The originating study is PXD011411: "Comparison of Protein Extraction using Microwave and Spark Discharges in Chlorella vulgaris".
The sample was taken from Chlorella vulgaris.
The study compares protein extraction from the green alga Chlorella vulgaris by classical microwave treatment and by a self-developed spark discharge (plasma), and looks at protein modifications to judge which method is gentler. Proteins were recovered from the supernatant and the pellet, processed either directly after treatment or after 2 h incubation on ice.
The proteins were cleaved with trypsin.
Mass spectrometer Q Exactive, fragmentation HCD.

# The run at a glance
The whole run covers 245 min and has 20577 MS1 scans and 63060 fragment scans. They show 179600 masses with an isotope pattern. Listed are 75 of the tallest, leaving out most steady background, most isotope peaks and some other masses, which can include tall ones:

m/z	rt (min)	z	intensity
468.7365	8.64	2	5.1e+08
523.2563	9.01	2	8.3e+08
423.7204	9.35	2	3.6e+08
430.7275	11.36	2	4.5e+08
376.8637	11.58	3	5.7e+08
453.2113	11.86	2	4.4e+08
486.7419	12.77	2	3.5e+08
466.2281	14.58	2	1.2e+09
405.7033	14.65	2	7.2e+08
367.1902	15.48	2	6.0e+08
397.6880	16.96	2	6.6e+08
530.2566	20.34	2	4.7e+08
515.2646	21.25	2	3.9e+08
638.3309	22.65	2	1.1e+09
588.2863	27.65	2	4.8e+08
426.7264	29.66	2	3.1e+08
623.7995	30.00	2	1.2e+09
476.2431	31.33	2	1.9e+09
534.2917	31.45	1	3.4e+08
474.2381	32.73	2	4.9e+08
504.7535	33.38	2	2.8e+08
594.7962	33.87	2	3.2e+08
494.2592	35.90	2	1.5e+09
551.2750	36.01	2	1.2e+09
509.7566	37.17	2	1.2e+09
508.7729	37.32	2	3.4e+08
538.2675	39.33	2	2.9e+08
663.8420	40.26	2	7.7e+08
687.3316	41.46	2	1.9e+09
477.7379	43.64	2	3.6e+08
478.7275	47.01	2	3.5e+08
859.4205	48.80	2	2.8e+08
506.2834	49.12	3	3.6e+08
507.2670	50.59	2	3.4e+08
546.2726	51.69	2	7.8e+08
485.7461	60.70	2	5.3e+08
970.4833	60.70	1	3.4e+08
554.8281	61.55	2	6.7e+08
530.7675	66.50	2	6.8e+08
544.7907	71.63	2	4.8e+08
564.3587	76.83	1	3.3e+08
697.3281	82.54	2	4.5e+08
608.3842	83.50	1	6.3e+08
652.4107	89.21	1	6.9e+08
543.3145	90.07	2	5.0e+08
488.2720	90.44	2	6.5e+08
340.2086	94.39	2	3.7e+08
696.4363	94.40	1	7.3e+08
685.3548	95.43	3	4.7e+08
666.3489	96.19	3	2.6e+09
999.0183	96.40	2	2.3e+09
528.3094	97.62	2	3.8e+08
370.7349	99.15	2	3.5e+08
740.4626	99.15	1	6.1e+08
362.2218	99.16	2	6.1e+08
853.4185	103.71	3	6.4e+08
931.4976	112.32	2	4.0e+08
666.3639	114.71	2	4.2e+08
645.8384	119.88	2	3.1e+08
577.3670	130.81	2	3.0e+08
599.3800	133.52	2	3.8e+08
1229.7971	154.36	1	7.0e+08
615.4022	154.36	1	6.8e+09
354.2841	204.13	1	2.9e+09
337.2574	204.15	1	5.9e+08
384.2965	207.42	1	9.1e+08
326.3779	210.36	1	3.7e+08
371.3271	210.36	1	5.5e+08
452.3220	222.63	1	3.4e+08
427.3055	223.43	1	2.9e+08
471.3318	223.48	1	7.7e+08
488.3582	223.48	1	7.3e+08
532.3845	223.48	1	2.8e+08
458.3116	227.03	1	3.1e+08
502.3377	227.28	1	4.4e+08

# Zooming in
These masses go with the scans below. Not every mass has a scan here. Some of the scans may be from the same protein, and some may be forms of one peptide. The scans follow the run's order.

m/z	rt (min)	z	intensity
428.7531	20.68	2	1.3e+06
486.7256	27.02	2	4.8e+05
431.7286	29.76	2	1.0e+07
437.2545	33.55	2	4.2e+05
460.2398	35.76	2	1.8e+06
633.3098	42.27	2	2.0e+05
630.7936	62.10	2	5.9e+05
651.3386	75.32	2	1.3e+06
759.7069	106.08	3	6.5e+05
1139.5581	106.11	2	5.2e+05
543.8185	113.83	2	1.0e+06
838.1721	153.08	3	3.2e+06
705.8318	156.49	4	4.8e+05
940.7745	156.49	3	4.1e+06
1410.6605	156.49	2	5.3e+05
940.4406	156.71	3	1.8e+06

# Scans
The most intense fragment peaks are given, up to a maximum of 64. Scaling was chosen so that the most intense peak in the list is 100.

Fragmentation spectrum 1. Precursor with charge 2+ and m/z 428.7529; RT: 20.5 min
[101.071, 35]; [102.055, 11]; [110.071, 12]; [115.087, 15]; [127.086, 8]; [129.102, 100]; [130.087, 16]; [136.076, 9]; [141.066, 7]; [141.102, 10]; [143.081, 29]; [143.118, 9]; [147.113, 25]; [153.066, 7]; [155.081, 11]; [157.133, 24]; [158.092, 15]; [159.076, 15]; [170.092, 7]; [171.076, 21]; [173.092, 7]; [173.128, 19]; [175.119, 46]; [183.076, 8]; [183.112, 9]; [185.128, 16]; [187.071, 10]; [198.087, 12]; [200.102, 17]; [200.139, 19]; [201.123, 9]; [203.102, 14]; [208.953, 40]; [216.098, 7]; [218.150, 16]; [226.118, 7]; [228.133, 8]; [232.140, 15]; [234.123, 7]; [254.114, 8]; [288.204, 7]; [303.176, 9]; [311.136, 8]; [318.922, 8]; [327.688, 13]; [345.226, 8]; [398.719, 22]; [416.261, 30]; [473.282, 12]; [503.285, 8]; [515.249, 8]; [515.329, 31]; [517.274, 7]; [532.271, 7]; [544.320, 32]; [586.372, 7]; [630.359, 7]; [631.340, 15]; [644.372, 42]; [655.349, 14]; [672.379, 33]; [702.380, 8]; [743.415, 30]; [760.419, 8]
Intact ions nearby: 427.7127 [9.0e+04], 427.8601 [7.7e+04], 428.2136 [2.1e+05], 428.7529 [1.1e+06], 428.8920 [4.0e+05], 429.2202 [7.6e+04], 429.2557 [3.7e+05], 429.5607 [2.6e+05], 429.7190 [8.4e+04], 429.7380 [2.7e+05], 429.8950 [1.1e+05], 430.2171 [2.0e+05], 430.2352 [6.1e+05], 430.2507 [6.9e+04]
First choice: IAQAQLGR (99%)
Protein: Glutamate decarboxylase (D9Q98_000232, A0A9D4Z1F6)
Interpreted peaks: immonium Q at 101.071, a(2) at 157.133, y(1)-17 at 158.092, y(1) at 175.119, b(2) at 185.128, y(2) at 232.140, y(3) at 345.226, y(4) at 473.282, y(5) at 544.320, y(6)-17 at 655.349, y(6) at 672.379, y(7) at 743.415

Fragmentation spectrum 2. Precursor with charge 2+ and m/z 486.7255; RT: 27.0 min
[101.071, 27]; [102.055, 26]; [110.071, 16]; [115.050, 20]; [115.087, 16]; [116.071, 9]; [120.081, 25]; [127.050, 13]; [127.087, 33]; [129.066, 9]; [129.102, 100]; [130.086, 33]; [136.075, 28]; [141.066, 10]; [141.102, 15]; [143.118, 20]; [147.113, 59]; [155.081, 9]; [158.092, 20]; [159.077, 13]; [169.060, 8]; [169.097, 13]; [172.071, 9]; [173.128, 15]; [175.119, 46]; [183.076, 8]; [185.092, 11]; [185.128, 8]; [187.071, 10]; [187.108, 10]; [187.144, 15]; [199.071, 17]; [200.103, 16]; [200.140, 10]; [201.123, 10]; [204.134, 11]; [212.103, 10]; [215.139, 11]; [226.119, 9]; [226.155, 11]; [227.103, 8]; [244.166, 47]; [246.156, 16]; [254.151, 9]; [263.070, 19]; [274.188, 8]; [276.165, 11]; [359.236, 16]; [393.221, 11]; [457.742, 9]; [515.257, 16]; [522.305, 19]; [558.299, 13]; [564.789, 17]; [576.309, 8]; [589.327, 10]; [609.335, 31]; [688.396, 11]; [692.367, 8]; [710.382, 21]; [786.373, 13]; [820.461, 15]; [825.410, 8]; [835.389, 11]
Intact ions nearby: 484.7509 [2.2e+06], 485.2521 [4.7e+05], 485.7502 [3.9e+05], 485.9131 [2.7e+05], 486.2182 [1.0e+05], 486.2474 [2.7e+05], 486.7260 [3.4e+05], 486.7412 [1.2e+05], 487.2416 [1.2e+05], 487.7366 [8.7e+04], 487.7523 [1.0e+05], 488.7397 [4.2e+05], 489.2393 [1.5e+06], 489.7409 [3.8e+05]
First choice: M(ox)DTSYIAR (99%)
Protein: PsbP C-terminal domain-containing protein (D9Q98_001395, A0A9D4TZU5)
Interpreted peaks: immonium Y at 136.075, y(1)-17 at 158.092, y(1) at 175.119, b(2)-64 at 199.071, y(2) at 246.156, b(2) at 263.070, y(3) at 359.236, y(4) at 522.305, y(5) at 609.335, y(6)-18 at 692.367, y(6) at 710.382, y(7) at 825.410

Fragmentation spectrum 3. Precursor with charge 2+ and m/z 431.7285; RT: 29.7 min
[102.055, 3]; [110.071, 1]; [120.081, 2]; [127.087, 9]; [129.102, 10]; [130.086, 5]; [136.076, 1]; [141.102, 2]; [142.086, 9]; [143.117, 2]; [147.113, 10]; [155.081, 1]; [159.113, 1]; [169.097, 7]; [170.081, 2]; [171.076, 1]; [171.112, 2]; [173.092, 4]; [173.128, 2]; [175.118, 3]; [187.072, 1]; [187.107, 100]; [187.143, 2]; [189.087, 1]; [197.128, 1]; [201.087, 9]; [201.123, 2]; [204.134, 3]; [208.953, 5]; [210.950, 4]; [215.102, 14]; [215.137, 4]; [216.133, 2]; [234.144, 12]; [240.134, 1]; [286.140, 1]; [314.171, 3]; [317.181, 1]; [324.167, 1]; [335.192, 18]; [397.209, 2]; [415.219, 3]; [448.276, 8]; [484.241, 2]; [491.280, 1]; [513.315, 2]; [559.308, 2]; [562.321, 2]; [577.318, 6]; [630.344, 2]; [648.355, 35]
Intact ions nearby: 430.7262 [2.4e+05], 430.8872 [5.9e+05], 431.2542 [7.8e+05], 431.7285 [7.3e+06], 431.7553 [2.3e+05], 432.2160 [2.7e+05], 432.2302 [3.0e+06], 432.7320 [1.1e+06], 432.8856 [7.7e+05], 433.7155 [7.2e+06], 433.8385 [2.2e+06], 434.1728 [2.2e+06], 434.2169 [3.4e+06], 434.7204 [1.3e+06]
First choice: DVAEITSK (99%)
Protein: Glutamate decarboxylase (D9Q98_000232, A0A9D4Z1F6)
Interpreted peaks: immonium E at 102.055, y(1)-18 at 129.102, y(1)-17 at 130.086, internal VA-28 at 143.117, y(1) at 147.113, internal TS-18 at 171.076, internal VA at 171.112, internal AE-28 at 173.092, a(2) at 187.107, internal IT-28 at 187.143, internal TS at 189.087, internal IT-18 at 197.128, internal AE at 201.087, b(2) at 215.102, internal IT at 215.137, y(2)-18 at 216.133, y(2) at 234.144, b(3) at 286.140, internal AEI at 314.171, y(3)-18 at 317.181, y(3) at 335.192, internal AEIT at 415.219, y(4) at 448.276, y(5)-18 at 559.308, y(5) at 577.318, y(6)-18 at 630.344, y(6) at 648.355

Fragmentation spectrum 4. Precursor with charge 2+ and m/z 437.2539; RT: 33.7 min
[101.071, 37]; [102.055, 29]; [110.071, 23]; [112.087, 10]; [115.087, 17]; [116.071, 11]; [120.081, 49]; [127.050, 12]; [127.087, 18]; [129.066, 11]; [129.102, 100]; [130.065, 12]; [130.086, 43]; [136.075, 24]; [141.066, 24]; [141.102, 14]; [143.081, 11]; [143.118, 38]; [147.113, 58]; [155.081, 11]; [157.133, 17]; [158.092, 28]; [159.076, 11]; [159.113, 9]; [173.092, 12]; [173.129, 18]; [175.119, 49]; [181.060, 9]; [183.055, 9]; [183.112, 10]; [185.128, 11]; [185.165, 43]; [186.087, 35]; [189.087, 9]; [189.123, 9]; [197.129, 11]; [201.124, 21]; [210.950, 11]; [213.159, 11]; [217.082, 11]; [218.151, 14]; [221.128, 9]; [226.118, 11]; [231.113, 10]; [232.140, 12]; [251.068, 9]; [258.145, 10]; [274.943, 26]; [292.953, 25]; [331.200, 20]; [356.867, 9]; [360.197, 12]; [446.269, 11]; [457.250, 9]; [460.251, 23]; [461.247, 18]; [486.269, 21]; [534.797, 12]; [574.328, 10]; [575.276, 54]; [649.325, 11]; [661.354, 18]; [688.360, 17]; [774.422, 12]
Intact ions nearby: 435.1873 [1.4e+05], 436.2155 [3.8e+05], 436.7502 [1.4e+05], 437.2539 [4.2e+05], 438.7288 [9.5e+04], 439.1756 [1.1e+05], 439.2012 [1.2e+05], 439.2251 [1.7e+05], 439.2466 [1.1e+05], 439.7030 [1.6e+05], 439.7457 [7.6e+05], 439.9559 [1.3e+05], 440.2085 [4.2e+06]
First choice: VLSELNAK (98%)
Protein: Glutamate decarboxylase (D9Q98_000232, A0A9D4Z1F6)
Interpreted peaks: immonium E at 102.055, y(1)-18 at 129.102, y(1)-17 at 130.086, y(1) at 147.113, a(2) at 185.165, y(2)-17 at 201.124, b(2) at 213.159, y(2) at 218.151, y(5) at 574.328, y(6) at 661.354, y(7) at 774.422

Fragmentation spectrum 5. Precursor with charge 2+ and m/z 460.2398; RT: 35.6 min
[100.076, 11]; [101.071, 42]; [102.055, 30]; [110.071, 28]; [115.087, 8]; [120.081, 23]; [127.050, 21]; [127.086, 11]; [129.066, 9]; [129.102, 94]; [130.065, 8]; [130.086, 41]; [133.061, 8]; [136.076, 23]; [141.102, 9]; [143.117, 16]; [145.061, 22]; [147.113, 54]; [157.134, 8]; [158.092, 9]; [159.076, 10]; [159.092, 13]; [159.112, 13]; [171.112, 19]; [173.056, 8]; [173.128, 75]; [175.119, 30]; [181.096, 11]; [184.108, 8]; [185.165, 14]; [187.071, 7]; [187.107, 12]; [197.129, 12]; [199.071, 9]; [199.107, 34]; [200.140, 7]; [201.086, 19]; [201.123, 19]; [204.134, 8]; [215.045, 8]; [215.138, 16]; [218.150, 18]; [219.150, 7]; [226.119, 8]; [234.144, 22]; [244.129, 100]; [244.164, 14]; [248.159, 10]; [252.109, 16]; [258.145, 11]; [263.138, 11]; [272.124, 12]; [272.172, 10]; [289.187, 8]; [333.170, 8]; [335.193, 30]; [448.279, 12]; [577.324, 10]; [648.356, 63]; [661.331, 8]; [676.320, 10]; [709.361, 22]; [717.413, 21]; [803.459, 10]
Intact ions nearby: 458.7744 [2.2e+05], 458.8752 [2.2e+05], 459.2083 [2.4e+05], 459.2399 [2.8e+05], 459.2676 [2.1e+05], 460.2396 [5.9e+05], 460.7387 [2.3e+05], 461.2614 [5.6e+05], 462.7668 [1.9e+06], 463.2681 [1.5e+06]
Compared with scan 3, this peptide measures about 57.02 Da heavier. Recurring here: that scan's y(1), y(2), y(3), y(4), y(5) and y(6). Shifted by that mass: that scan's b(2) to 272.124.
First choice: (cam)-DVAEITSK (80%); or D(cam)VAEITSK (5%)
Too few site-determining ions to place the modification firmly.
Protein: Glutamate decarboxylase (D9Q98_000232, A0A9D4Z1F6)
Interpreted peaks under the best match: immonium E at 102.055, y(1)-18 at 129.102, y(1)-17 at 130.086, a(1) at 145.061, y(1) at 147.113, b(1) at 173.056, y(2) at 234.144, a(2) at 244.129, b(2) at 272.124, y(3) at 335.193, y(4) at 448.279, y(5) at 577.324, y(6) at 648.356

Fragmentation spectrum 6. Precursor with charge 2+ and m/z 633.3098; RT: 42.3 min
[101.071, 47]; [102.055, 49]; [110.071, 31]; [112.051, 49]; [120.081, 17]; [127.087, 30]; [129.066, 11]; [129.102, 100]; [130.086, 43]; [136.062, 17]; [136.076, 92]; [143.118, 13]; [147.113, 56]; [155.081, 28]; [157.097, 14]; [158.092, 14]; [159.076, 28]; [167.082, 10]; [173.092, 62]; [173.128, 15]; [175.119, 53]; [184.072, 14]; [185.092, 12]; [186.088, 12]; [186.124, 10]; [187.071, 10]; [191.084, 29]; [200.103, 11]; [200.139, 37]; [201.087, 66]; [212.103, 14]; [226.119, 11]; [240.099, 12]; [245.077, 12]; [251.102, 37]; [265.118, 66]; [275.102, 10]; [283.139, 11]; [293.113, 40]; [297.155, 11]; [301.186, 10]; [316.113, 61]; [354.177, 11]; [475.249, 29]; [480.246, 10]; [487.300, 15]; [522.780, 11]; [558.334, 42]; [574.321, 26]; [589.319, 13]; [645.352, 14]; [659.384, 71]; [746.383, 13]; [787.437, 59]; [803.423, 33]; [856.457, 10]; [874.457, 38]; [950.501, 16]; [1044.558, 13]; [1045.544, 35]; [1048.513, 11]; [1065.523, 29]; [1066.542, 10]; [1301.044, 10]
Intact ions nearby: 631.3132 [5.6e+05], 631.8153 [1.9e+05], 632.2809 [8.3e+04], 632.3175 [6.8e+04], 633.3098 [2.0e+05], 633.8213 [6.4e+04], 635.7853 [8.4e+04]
First choice: AEDYQTAAQIR (99%)
Protein: Uncharacterized protein (D9Q98_006556, A0A9D4TKH2)
Interpreted peaks: immonium Q at 101.071, immonium E at 102.055, immonium Y at 136.076, y(1)-17 at 158.092, a(2) at 173.092, y(1) at 175.119, b(2) at 201.087, b(3) at 316.113, y(4) at 487.300, y(5) at 558.334, y(6) at 659.384, y(7) at 787.437, y(8) at 950.501, y(9)-17 at 1048.513, y(9) at 1065.523

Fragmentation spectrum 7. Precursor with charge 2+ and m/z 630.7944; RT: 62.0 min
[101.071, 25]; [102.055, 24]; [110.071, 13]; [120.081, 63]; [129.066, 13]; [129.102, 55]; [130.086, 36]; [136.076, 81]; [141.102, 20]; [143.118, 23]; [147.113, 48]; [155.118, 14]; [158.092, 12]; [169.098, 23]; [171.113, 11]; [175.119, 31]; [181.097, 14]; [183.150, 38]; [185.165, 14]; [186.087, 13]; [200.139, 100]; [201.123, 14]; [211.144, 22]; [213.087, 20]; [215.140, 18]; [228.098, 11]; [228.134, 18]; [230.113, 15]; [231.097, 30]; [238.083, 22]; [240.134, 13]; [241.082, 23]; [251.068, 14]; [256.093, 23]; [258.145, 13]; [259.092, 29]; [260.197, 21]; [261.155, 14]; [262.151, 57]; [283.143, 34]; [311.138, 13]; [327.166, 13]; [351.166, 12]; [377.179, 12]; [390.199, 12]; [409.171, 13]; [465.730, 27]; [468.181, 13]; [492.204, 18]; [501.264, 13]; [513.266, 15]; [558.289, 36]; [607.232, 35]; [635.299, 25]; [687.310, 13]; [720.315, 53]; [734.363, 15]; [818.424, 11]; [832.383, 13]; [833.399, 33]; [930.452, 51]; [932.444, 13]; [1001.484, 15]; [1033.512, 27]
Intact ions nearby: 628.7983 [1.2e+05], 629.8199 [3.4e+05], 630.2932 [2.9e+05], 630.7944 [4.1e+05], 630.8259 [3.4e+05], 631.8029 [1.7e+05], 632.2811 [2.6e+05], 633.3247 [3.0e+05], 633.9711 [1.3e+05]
First choice: EEAPLLDDDSR selected as M+1 (99%)
Protein: Nucleoporin NSP1-like C-terminal domain-containing protein (D9Q98_007504, A0A9D4YVN2)
Interpreted peaks: a(1) at 102.055, y(1)-17 at 158.092, y(1) at 175.119, a(2) at 231.097, b(2)-18 at 241.082, b(2) at 259.092, y(2) at 262.151, y(3) at 377.179, b(4)-18 at 409.171, y(8)(2+) at 465.730, y(4) at 492.204, y(5) at 607.232, y(6) at 720.315, y(7) at 833.399, y(8) at 930.452, y(9) at 1001.484

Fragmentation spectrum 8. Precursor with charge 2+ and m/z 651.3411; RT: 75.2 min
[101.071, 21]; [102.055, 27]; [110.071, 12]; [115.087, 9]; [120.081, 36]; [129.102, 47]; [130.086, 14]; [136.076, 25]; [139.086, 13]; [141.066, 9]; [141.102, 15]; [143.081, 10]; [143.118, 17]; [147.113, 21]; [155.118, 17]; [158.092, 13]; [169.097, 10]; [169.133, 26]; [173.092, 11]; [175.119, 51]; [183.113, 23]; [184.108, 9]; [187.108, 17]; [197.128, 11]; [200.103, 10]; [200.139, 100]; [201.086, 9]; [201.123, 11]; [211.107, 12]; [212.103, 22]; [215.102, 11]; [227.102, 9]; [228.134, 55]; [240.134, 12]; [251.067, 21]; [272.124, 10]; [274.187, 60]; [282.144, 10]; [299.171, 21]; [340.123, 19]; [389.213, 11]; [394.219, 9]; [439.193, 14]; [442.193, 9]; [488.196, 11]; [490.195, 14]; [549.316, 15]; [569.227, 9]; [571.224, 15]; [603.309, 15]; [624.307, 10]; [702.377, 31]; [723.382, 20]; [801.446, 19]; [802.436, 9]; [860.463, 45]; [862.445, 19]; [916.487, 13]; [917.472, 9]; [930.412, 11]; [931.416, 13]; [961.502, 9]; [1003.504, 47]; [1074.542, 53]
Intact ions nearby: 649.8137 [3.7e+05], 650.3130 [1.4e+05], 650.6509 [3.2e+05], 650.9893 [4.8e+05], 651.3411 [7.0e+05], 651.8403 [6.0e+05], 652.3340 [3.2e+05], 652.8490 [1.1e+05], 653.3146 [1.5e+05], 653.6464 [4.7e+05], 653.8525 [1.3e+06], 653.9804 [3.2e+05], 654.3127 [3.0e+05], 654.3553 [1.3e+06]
First choice: NLASDVVVDDVR (99%)
Protein: RRM domain-containing protein (D9Q98_001946, A0A9D4TVH1)
Interpreted peaks: y(1)-17 at 158.092, y(1) at 175.119, a(2) at 200.139, b(2)-17 at 211.107, b(2) at 228.134, y(2) at 274.187, b(3)-17 at 282.144, b(3) at 299.171, y(3) at 389.213, y(5) at 603.309, y(6) at 702.377, y(7) at 801.446, y(9) at 1003.504, y(10) at 1074.542

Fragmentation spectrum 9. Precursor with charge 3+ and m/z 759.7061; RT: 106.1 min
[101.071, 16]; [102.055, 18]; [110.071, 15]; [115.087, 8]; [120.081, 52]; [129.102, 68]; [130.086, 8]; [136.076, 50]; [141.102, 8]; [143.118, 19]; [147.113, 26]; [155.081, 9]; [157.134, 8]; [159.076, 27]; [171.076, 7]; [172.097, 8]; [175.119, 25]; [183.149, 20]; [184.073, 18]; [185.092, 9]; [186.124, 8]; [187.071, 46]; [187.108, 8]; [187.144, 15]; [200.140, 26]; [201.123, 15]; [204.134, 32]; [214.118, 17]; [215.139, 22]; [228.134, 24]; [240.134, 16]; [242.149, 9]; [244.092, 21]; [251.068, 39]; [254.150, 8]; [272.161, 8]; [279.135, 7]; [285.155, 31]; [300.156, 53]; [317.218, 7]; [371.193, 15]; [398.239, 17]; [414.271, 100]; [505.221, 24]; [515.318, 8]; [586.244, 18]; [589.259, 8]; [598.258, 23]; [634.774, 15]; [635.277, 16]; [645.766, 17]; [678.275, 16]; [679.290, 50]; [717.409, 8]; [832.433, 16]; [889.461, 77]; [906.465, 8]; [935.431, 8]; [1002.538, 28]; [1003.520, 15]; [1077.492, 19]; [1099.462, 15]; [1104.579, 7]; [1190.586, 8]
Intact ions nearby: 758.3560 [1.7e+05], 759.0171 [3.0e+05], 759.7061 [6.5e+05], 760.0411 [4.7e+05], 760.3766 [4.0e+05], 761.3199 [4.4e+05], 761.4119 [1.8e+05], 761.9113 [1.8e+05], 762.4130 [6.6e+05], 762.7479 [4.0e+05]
First choice: DAIADVNESTSATLGDTTTPLGK (99%)
Protein: Nucleoporin NSP1-like C-terminal domain-containing protein (D9Q98_007504, A0A9D4YVN2)
Interpreted peaks: immonium E at 102.055, y(1)-18 at 129.102, y(1)-17 at 130.086, y(1) at 147.113, a(2) at 159.076, y(2)-18 at 186.124, b(2) at 187.071, y(2)-17 at 187.108, y(2) at 204.134, a(3) at 272.161, b(3) at 300.156, y(3) at 317.218, b(4) at 371.193, y(4) at 414.271, y(5) at 515.318, y(7) at 717.409, y(8) at 832.433, y(9) at 889.461, y(10) at 1002.538

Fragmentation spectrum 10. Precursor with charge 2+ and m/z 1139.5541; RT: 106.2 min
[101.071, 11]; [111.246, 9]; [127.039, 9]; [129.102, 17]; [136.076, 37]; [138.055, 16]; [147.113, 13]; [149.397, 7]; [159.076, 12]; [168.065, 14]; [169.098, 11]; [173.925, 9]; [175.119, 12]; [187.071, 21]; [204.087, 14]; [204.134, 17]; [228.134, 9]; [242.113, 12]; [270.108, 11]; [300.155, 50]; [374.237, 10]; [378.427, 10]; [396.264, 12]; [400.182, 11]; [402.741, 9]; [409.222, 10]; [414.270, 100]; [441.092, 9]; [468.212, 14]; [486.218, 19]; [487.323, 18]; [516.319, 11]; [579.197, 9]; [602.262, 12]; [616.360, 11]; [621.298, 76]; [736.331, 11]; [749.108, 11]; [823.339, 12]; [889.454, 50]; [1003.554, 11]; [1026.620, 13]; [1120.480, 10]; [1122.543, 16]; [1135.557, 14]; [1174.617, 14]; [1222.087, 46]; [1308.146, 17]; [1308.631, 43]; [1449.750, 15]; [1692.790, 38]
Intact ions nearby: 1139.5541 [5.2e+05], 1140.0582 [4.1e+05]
First choice: DAIADVNESTSATLGDTTTPLGK selected as M+1 (50%); or DAIADVN(deam)ESTSATLGDTTTPLGK (40%)
The 1 Da shift has two readings: isotope or deamidation.
Protein: Nucleoporin NSP1-like C-terminal domain-containing protein (D9Q98_007504, A0A9D4YVN2)
Interpreted peaks under the best match: y(1)-18 at 129.102, y(1) at 147.113, a(2) at 159.076, b(2) at 187.071, y(2) at 204.134, b(3) at 300.155, internal ADVN at 400.182, y(4) at 414.270, b(5)-18 at 468.212, b(5) at 486.218, y(6) at 616.360, y(9) at 889.454, y(12) at 1174.617, y(15) at 1449.750

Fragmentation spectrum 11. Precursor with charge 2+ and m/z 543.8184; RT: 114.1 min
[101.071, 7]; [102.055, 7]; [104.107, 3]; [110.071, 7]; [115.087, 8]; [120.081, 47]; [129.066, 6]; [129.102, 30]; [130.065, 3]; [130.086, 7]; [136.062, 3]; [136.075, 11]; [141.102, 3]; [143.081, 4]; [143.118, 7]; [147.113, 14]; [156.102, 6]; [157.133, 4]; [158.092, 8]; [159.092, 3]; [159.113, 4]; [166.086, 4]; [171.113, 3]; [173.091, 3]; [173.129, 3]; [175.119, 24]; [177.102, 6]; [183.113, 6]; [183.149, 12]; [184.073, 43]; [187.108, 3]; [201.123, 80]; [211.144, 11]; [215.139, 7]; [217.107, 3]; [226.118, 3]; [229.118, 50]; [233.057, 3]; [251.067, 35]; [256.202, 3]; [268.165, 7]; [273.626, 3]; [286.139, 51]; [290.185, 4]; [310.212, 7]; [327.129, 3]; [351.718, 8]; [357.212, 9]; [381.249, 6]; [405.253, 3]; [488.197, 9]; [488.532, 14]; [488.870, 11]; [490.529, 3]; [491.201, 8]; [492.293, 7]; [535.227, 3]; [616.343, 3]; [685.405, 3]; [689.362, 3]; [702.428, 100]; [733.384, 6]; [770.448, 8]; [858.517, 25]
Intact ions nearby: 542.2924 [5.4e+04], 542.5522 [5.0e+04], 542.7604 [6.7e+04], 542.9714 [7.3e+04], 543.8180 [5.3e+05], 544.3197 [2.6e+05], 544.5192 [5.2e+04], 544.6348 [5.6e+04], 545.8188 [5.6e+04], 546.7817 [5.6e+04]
First choice: DIGVPLVAFR (60%)
Protein: Glutamate decarboxylase (D9Q98_000232, A0A9D4Z1F6), if the peptide is right
Interpreted peaks: immonium F at 120.081, internal IG-28 at 143.118, y(1)-17 at 158.092, internal IG at 171.113, y(1) at 175.119, internal PL-28 at 183.149, a(2) at 201.123, internal PL at 211.144, b(2) at 229.118, b(3) at 286.139, internal VPL at 310.212, y(6)(2+) at 351.718, internal PLVA at 381.249, y(4) at 492.293, y(6)-17 at 685.405, y(6) at 702.428, y(8) at 858.517

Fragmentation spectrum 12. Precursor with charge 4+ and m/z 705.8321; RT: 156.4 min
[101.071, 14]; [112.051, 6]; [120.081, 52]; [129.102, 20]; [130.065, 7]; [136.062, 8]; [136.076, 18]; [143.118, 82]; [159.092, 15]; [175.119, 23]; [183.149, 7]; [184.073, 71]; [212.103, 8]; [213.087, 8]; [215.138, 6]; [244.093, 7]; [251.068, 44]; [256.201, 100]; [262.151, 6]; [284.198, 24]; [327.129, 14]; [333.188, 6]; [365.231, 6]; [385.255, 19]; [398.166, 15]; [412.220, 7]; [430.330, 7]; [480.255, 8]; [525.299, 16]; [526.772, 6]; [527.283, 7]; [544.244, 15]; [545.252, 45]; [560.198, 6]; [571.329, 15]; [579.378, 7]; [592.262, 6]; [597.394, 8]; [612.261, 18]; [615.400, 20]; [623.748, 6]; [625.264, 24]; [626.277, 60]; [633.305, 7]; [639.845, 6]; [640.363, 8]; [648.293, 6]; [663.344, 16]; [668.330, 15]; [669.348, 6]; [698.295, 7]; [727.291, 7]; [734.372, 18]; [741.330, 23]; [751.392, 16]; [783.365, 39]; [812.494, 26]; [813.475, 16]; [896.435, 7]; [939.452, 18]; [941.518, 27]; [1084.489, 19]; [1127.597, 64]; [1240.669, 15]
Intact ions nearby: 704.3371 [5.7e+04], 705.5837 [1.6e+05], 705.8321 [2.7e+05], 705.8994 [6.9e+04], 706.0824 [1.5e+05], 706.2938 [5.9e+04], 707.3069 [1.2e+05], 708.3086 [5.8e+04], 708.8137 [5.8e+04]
First choice: IPNLSPEM(ox)ADPDNAVDDLLDSTFASR selected as M+1 (90%)
Protein: Glutamate decarboxylase (D9Q98_000232, A0A9D4Z1F6)
Interpreted peaks: immonium F at 120.081, y(1) at 175.119, a(2) at 183.149, y(2) at 262.151, y(3) at 333.188, y(4) at 480.255, b(5) at 525.299, y(6) at 668.330, b(7)-17 at 734.372, b(7) at 751.392, y(7) at 783.365, y(8) at 896.435, b(10) at 1084.489

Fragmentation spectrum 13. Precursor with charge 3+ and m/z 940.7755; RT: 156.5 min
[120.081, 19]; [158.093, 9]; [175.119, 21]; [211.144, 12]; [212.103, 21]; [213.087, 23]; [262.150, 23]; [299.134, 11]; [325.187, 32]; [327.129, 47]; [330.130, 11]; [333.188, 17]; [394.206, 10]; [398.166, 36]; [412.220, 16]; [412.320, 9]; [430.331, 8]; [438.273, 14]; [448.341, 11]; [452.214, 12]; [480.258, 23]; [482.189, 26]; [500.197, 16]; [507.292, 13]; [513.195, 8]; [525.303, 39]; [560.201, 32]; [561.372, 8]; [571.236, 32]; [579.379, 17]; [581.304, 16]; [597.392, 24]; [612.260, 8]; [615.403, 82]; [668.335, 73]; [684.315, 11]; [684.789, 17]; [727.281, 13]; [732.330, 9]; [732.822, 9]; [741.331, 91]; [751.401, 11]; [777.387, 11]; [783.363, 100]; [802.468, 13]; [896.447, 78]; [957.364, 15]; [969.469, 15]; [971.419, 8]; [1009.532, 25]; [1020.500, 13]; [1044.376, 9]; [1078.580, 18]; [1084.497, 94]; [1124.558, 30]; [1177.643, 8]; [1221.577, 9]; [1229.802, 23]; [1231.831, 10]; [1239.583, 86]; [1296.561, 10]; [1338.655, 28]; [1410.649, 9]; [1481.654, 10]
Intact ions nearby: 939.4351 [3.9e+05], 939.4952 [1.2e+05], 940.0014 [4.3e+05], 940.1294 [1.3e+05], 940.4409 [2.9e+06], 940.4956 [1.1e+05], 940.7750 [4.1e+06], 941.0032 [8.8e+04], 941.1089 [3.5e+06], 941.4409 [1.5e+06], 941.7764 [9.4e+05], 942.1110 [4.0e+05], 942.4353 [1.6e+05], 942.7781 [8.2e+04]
First choice: IPNLSPEM(ox)ADPDNAVDDLLDSTFASR selected as M+1 (99%)
Protein: Glutamate decarboxylase (D9Q98_000232, A0A9D4Z1F6)
Interpreted peaks: immonium F at 120.081, y(1)-17 at 158.093, y(1) at 175.119, b(2) at 211.144, internal PN at 212.103, internal DP at 213.087, y(2) at 262.150, b(3) at 325.187, internal PDN at 327.129, internal VDD at 330.130, y(3) at 333.188, internal PDNA at 398.166, internal PNLS at 412.220, b(4) at 438.273, y(4) at 480.258, b(5)-18 at 507.292, b(5) at 525.303, internal PEM(ox)AD at 560.201, y(5) at 581.304, internal PDNAVD at 612.260, y(6) at 668.335, b(7) at 751.401, y(7) at 783.363, y(8) at 896.447, b(9) at 969.469, y(9) at 1009.532, b(10)-64 at 1020.500, b(10) at 1084.497, y(10) at 1124.558, y(11)-18 at 1221.577, y(11) at 1239.583, y(12) at 1338.655, b(14) at 1481.654

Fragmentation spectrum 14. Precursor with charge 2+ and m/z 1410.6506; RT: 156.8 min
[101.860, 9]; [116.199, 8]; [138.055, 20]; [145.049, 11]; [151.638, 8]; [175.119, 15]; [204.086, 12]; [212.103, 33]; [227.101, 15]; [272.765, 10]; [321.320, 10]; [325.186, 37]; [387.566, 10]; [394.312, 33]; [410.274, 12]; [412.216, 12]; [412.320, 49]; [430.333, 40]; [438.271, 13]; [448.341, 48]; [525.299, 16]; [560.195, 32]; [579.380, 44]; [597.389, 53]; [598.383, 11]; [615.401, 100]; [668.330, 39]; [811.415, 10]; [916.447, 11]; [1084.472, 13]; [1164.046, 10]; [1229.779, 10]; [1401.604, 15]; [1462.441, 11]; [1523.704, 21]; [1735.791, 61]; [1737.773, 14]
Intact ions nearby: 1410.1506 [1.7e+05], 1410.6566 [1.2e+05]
First choice: IPNLSPEM(ox)ADPDNAVDDLLDSTFASR selected as M+1 (90%)
Protein: Glutamate decarboxylase (D9Q98_000232, A0A9D4Z1F6)
Interpreted peaks: y(1) at 175.119, b(3) at 325.186, a(4) at 410.274, internal PNLS at 412.216, b(4) at 438.271, b(5) at 525.299, internal PEM(ox)AD at 560.195, y(6) at 668.330, b(10) at 1084.472, prec-17(2+) at 1401.604, y(14) at 1523.704, y(16) at 1735.791

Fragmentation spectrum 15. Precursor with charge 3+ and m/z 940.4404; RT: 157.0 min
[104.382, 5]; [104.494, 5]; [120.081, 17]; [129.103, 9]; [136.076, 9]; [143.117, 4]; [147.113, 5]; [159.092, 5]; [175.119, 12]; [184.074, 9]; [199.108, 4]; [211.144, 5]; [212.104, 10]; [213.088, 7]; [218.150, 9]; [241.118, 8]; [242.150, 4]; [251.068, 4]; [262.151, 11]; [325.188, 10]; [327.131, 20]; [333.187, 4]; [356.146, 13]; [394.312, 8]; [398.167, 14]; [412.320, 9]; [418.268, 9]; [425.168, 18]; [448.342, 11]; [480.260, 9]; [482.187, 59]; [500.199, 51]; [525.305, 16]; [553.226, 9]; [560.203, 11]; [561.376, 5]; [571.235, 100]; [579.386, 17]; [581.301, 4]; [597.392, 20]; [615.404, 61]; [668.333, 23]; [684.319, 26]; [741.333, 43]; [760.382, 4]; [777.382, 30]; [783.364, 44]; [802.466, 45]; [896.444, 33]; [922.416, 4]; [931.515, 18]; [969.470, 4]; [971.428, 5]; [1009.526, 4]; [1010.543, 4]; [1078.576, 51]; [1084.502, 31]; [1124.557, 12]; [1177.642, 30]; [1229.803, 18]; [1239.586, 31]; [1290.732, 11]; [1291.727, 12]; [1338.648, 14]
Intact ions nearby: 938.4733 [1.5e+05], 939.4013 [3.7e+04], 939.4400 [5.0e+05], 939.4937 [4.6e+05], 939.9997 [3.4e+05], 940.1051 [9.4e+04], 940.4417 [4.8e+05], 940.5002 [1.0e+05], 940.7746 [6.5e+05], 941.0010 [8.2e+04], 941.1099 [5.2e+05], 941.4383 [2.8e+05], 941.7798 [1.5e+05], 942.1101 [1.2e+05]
First choice: IPNLSPEM(ox)ADPDNAVDDLLDSTFASR (99%)
Protein: Glutamate decarboxylase (D9Q98_000232, A0A9D4Z1F6)
Interpreted peaks: immonium F at 120.081, y(1) at 175.119, b(2) at 211.144, y(2) at 262.151, b(3) at 325.188, internal PDN at 327.131, y(3) at 333.187, internal PDNA at 398.167, y(4) at 480.260, b(5) at 525.305, internal PEM(ox)AD at 560.203, y(5) at 581.301, y(6) at 668.333, y(7) at 783.364, y(8) at 896.444, b(9) at 969.470, y(9) at 1009.526, b(10) at 1084.502, y(10) at 1124.557, y(11) at 1239.586, y(12) at 1338.648

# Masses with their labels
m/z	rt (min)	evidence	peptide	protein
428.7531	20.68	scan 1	IAQAQLGR	Glutamate decarboxylase (A0A9D4Z1F6)
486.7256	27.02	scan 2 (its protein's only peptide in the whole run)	M(ox)DTSYIAR	PsbP C-terminal domain-containing protein (A0A9D4TZU5) (rests on one peptide)
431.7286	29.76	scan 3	DVAEITSK	Glutamate decarboxylase (A0A9D4Z1F6)
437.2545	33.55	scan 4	VLSELNAK	Glutamate decarboxylase (A0A9D4Z1F6)
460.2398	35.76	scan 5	(cam)-DVAEITSK (site uncertain)	Glutamate decarboxylase (A0A9D4Z1F6)
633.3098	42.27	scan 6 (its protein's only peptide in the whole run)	AEDYQTAAQIR	Uncharacterized protein (A0A9D4TKH2) (rests on one peptide)
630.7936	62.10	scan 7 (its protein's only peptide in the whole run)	EEAPLLDDDSR selected as M+1	Nucleoporin NSP1-like C-terminal domain-containing protein (A0A9D4YVN2) (rests on one peptide)
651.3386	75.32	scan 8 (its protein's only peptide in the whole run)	NLASDVVVDDVR	RRM domain-containing protein (A0A9D4TVH1) (rests on one peptide)
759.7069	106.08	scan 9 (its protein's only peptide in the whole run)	DAIADVNESTSATLGDTTTPLGK	Nucleoporin NSP1-like C-terminal domain-containing protein (A0A9D4YVN2) (rests on one peptide)
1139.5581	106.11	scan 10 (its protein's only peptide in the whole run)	DAIADVNESTSATLGDTTTPLGK selected as M+1 (uncertain)	Nucleoporin NSP1-like C-terminal domain-containing protein (A0A9D4YVN2) (rests on one peptide)
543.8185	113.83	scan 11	DIGVPLVAFR (uncertain)	Glutamate decarboxylase (A0A9D4Z1F6), if the peptide is right
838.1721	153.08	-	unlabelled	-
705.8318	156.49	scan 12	IPNLSPEM(ox)ADPDNAVDDLLDSTFASR selected as M+1	Glutamate decarboxylase (A0A9D4Z1F6)
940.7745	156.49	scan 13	IPNLSPEM(ox)ADPDNAVDDLLDSTFASR selected as M+1	Glutamate decarboxylase (A0A9D4Z1F6)
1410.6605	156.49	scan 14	IPNLSPEM(ox)ADPDNAVDDLLDSTFASR selected as M+1	Glutamate decarboxylase (A0A9D4Z1F6)
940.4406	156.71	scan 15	IPNLSPEM(ox)ADPDNAVDDLLDSTFASR	Glutamate decarboxylase (A0A9D4Z1F6)

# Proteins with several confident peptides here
- Scans 1, 3, 4, 5, 12, 13, 14 and 15: 4 peptides of Glutamate decarboxylase (D9Q98_000232, A0A9D4Z1F6). These scans cover residues 14-21, 44-69, 278-285 and 518-525 of its 550 residues. Scan 11 may belong here too.
- Scans 7, 9 and 10: 2 peptides of Nucleoporin NSP1-like C-terminal domain-containing protein (D9Q98_007504, A0A9D4YVN2). These scans cover residues 425-435 and 460-482 of its 514 residues.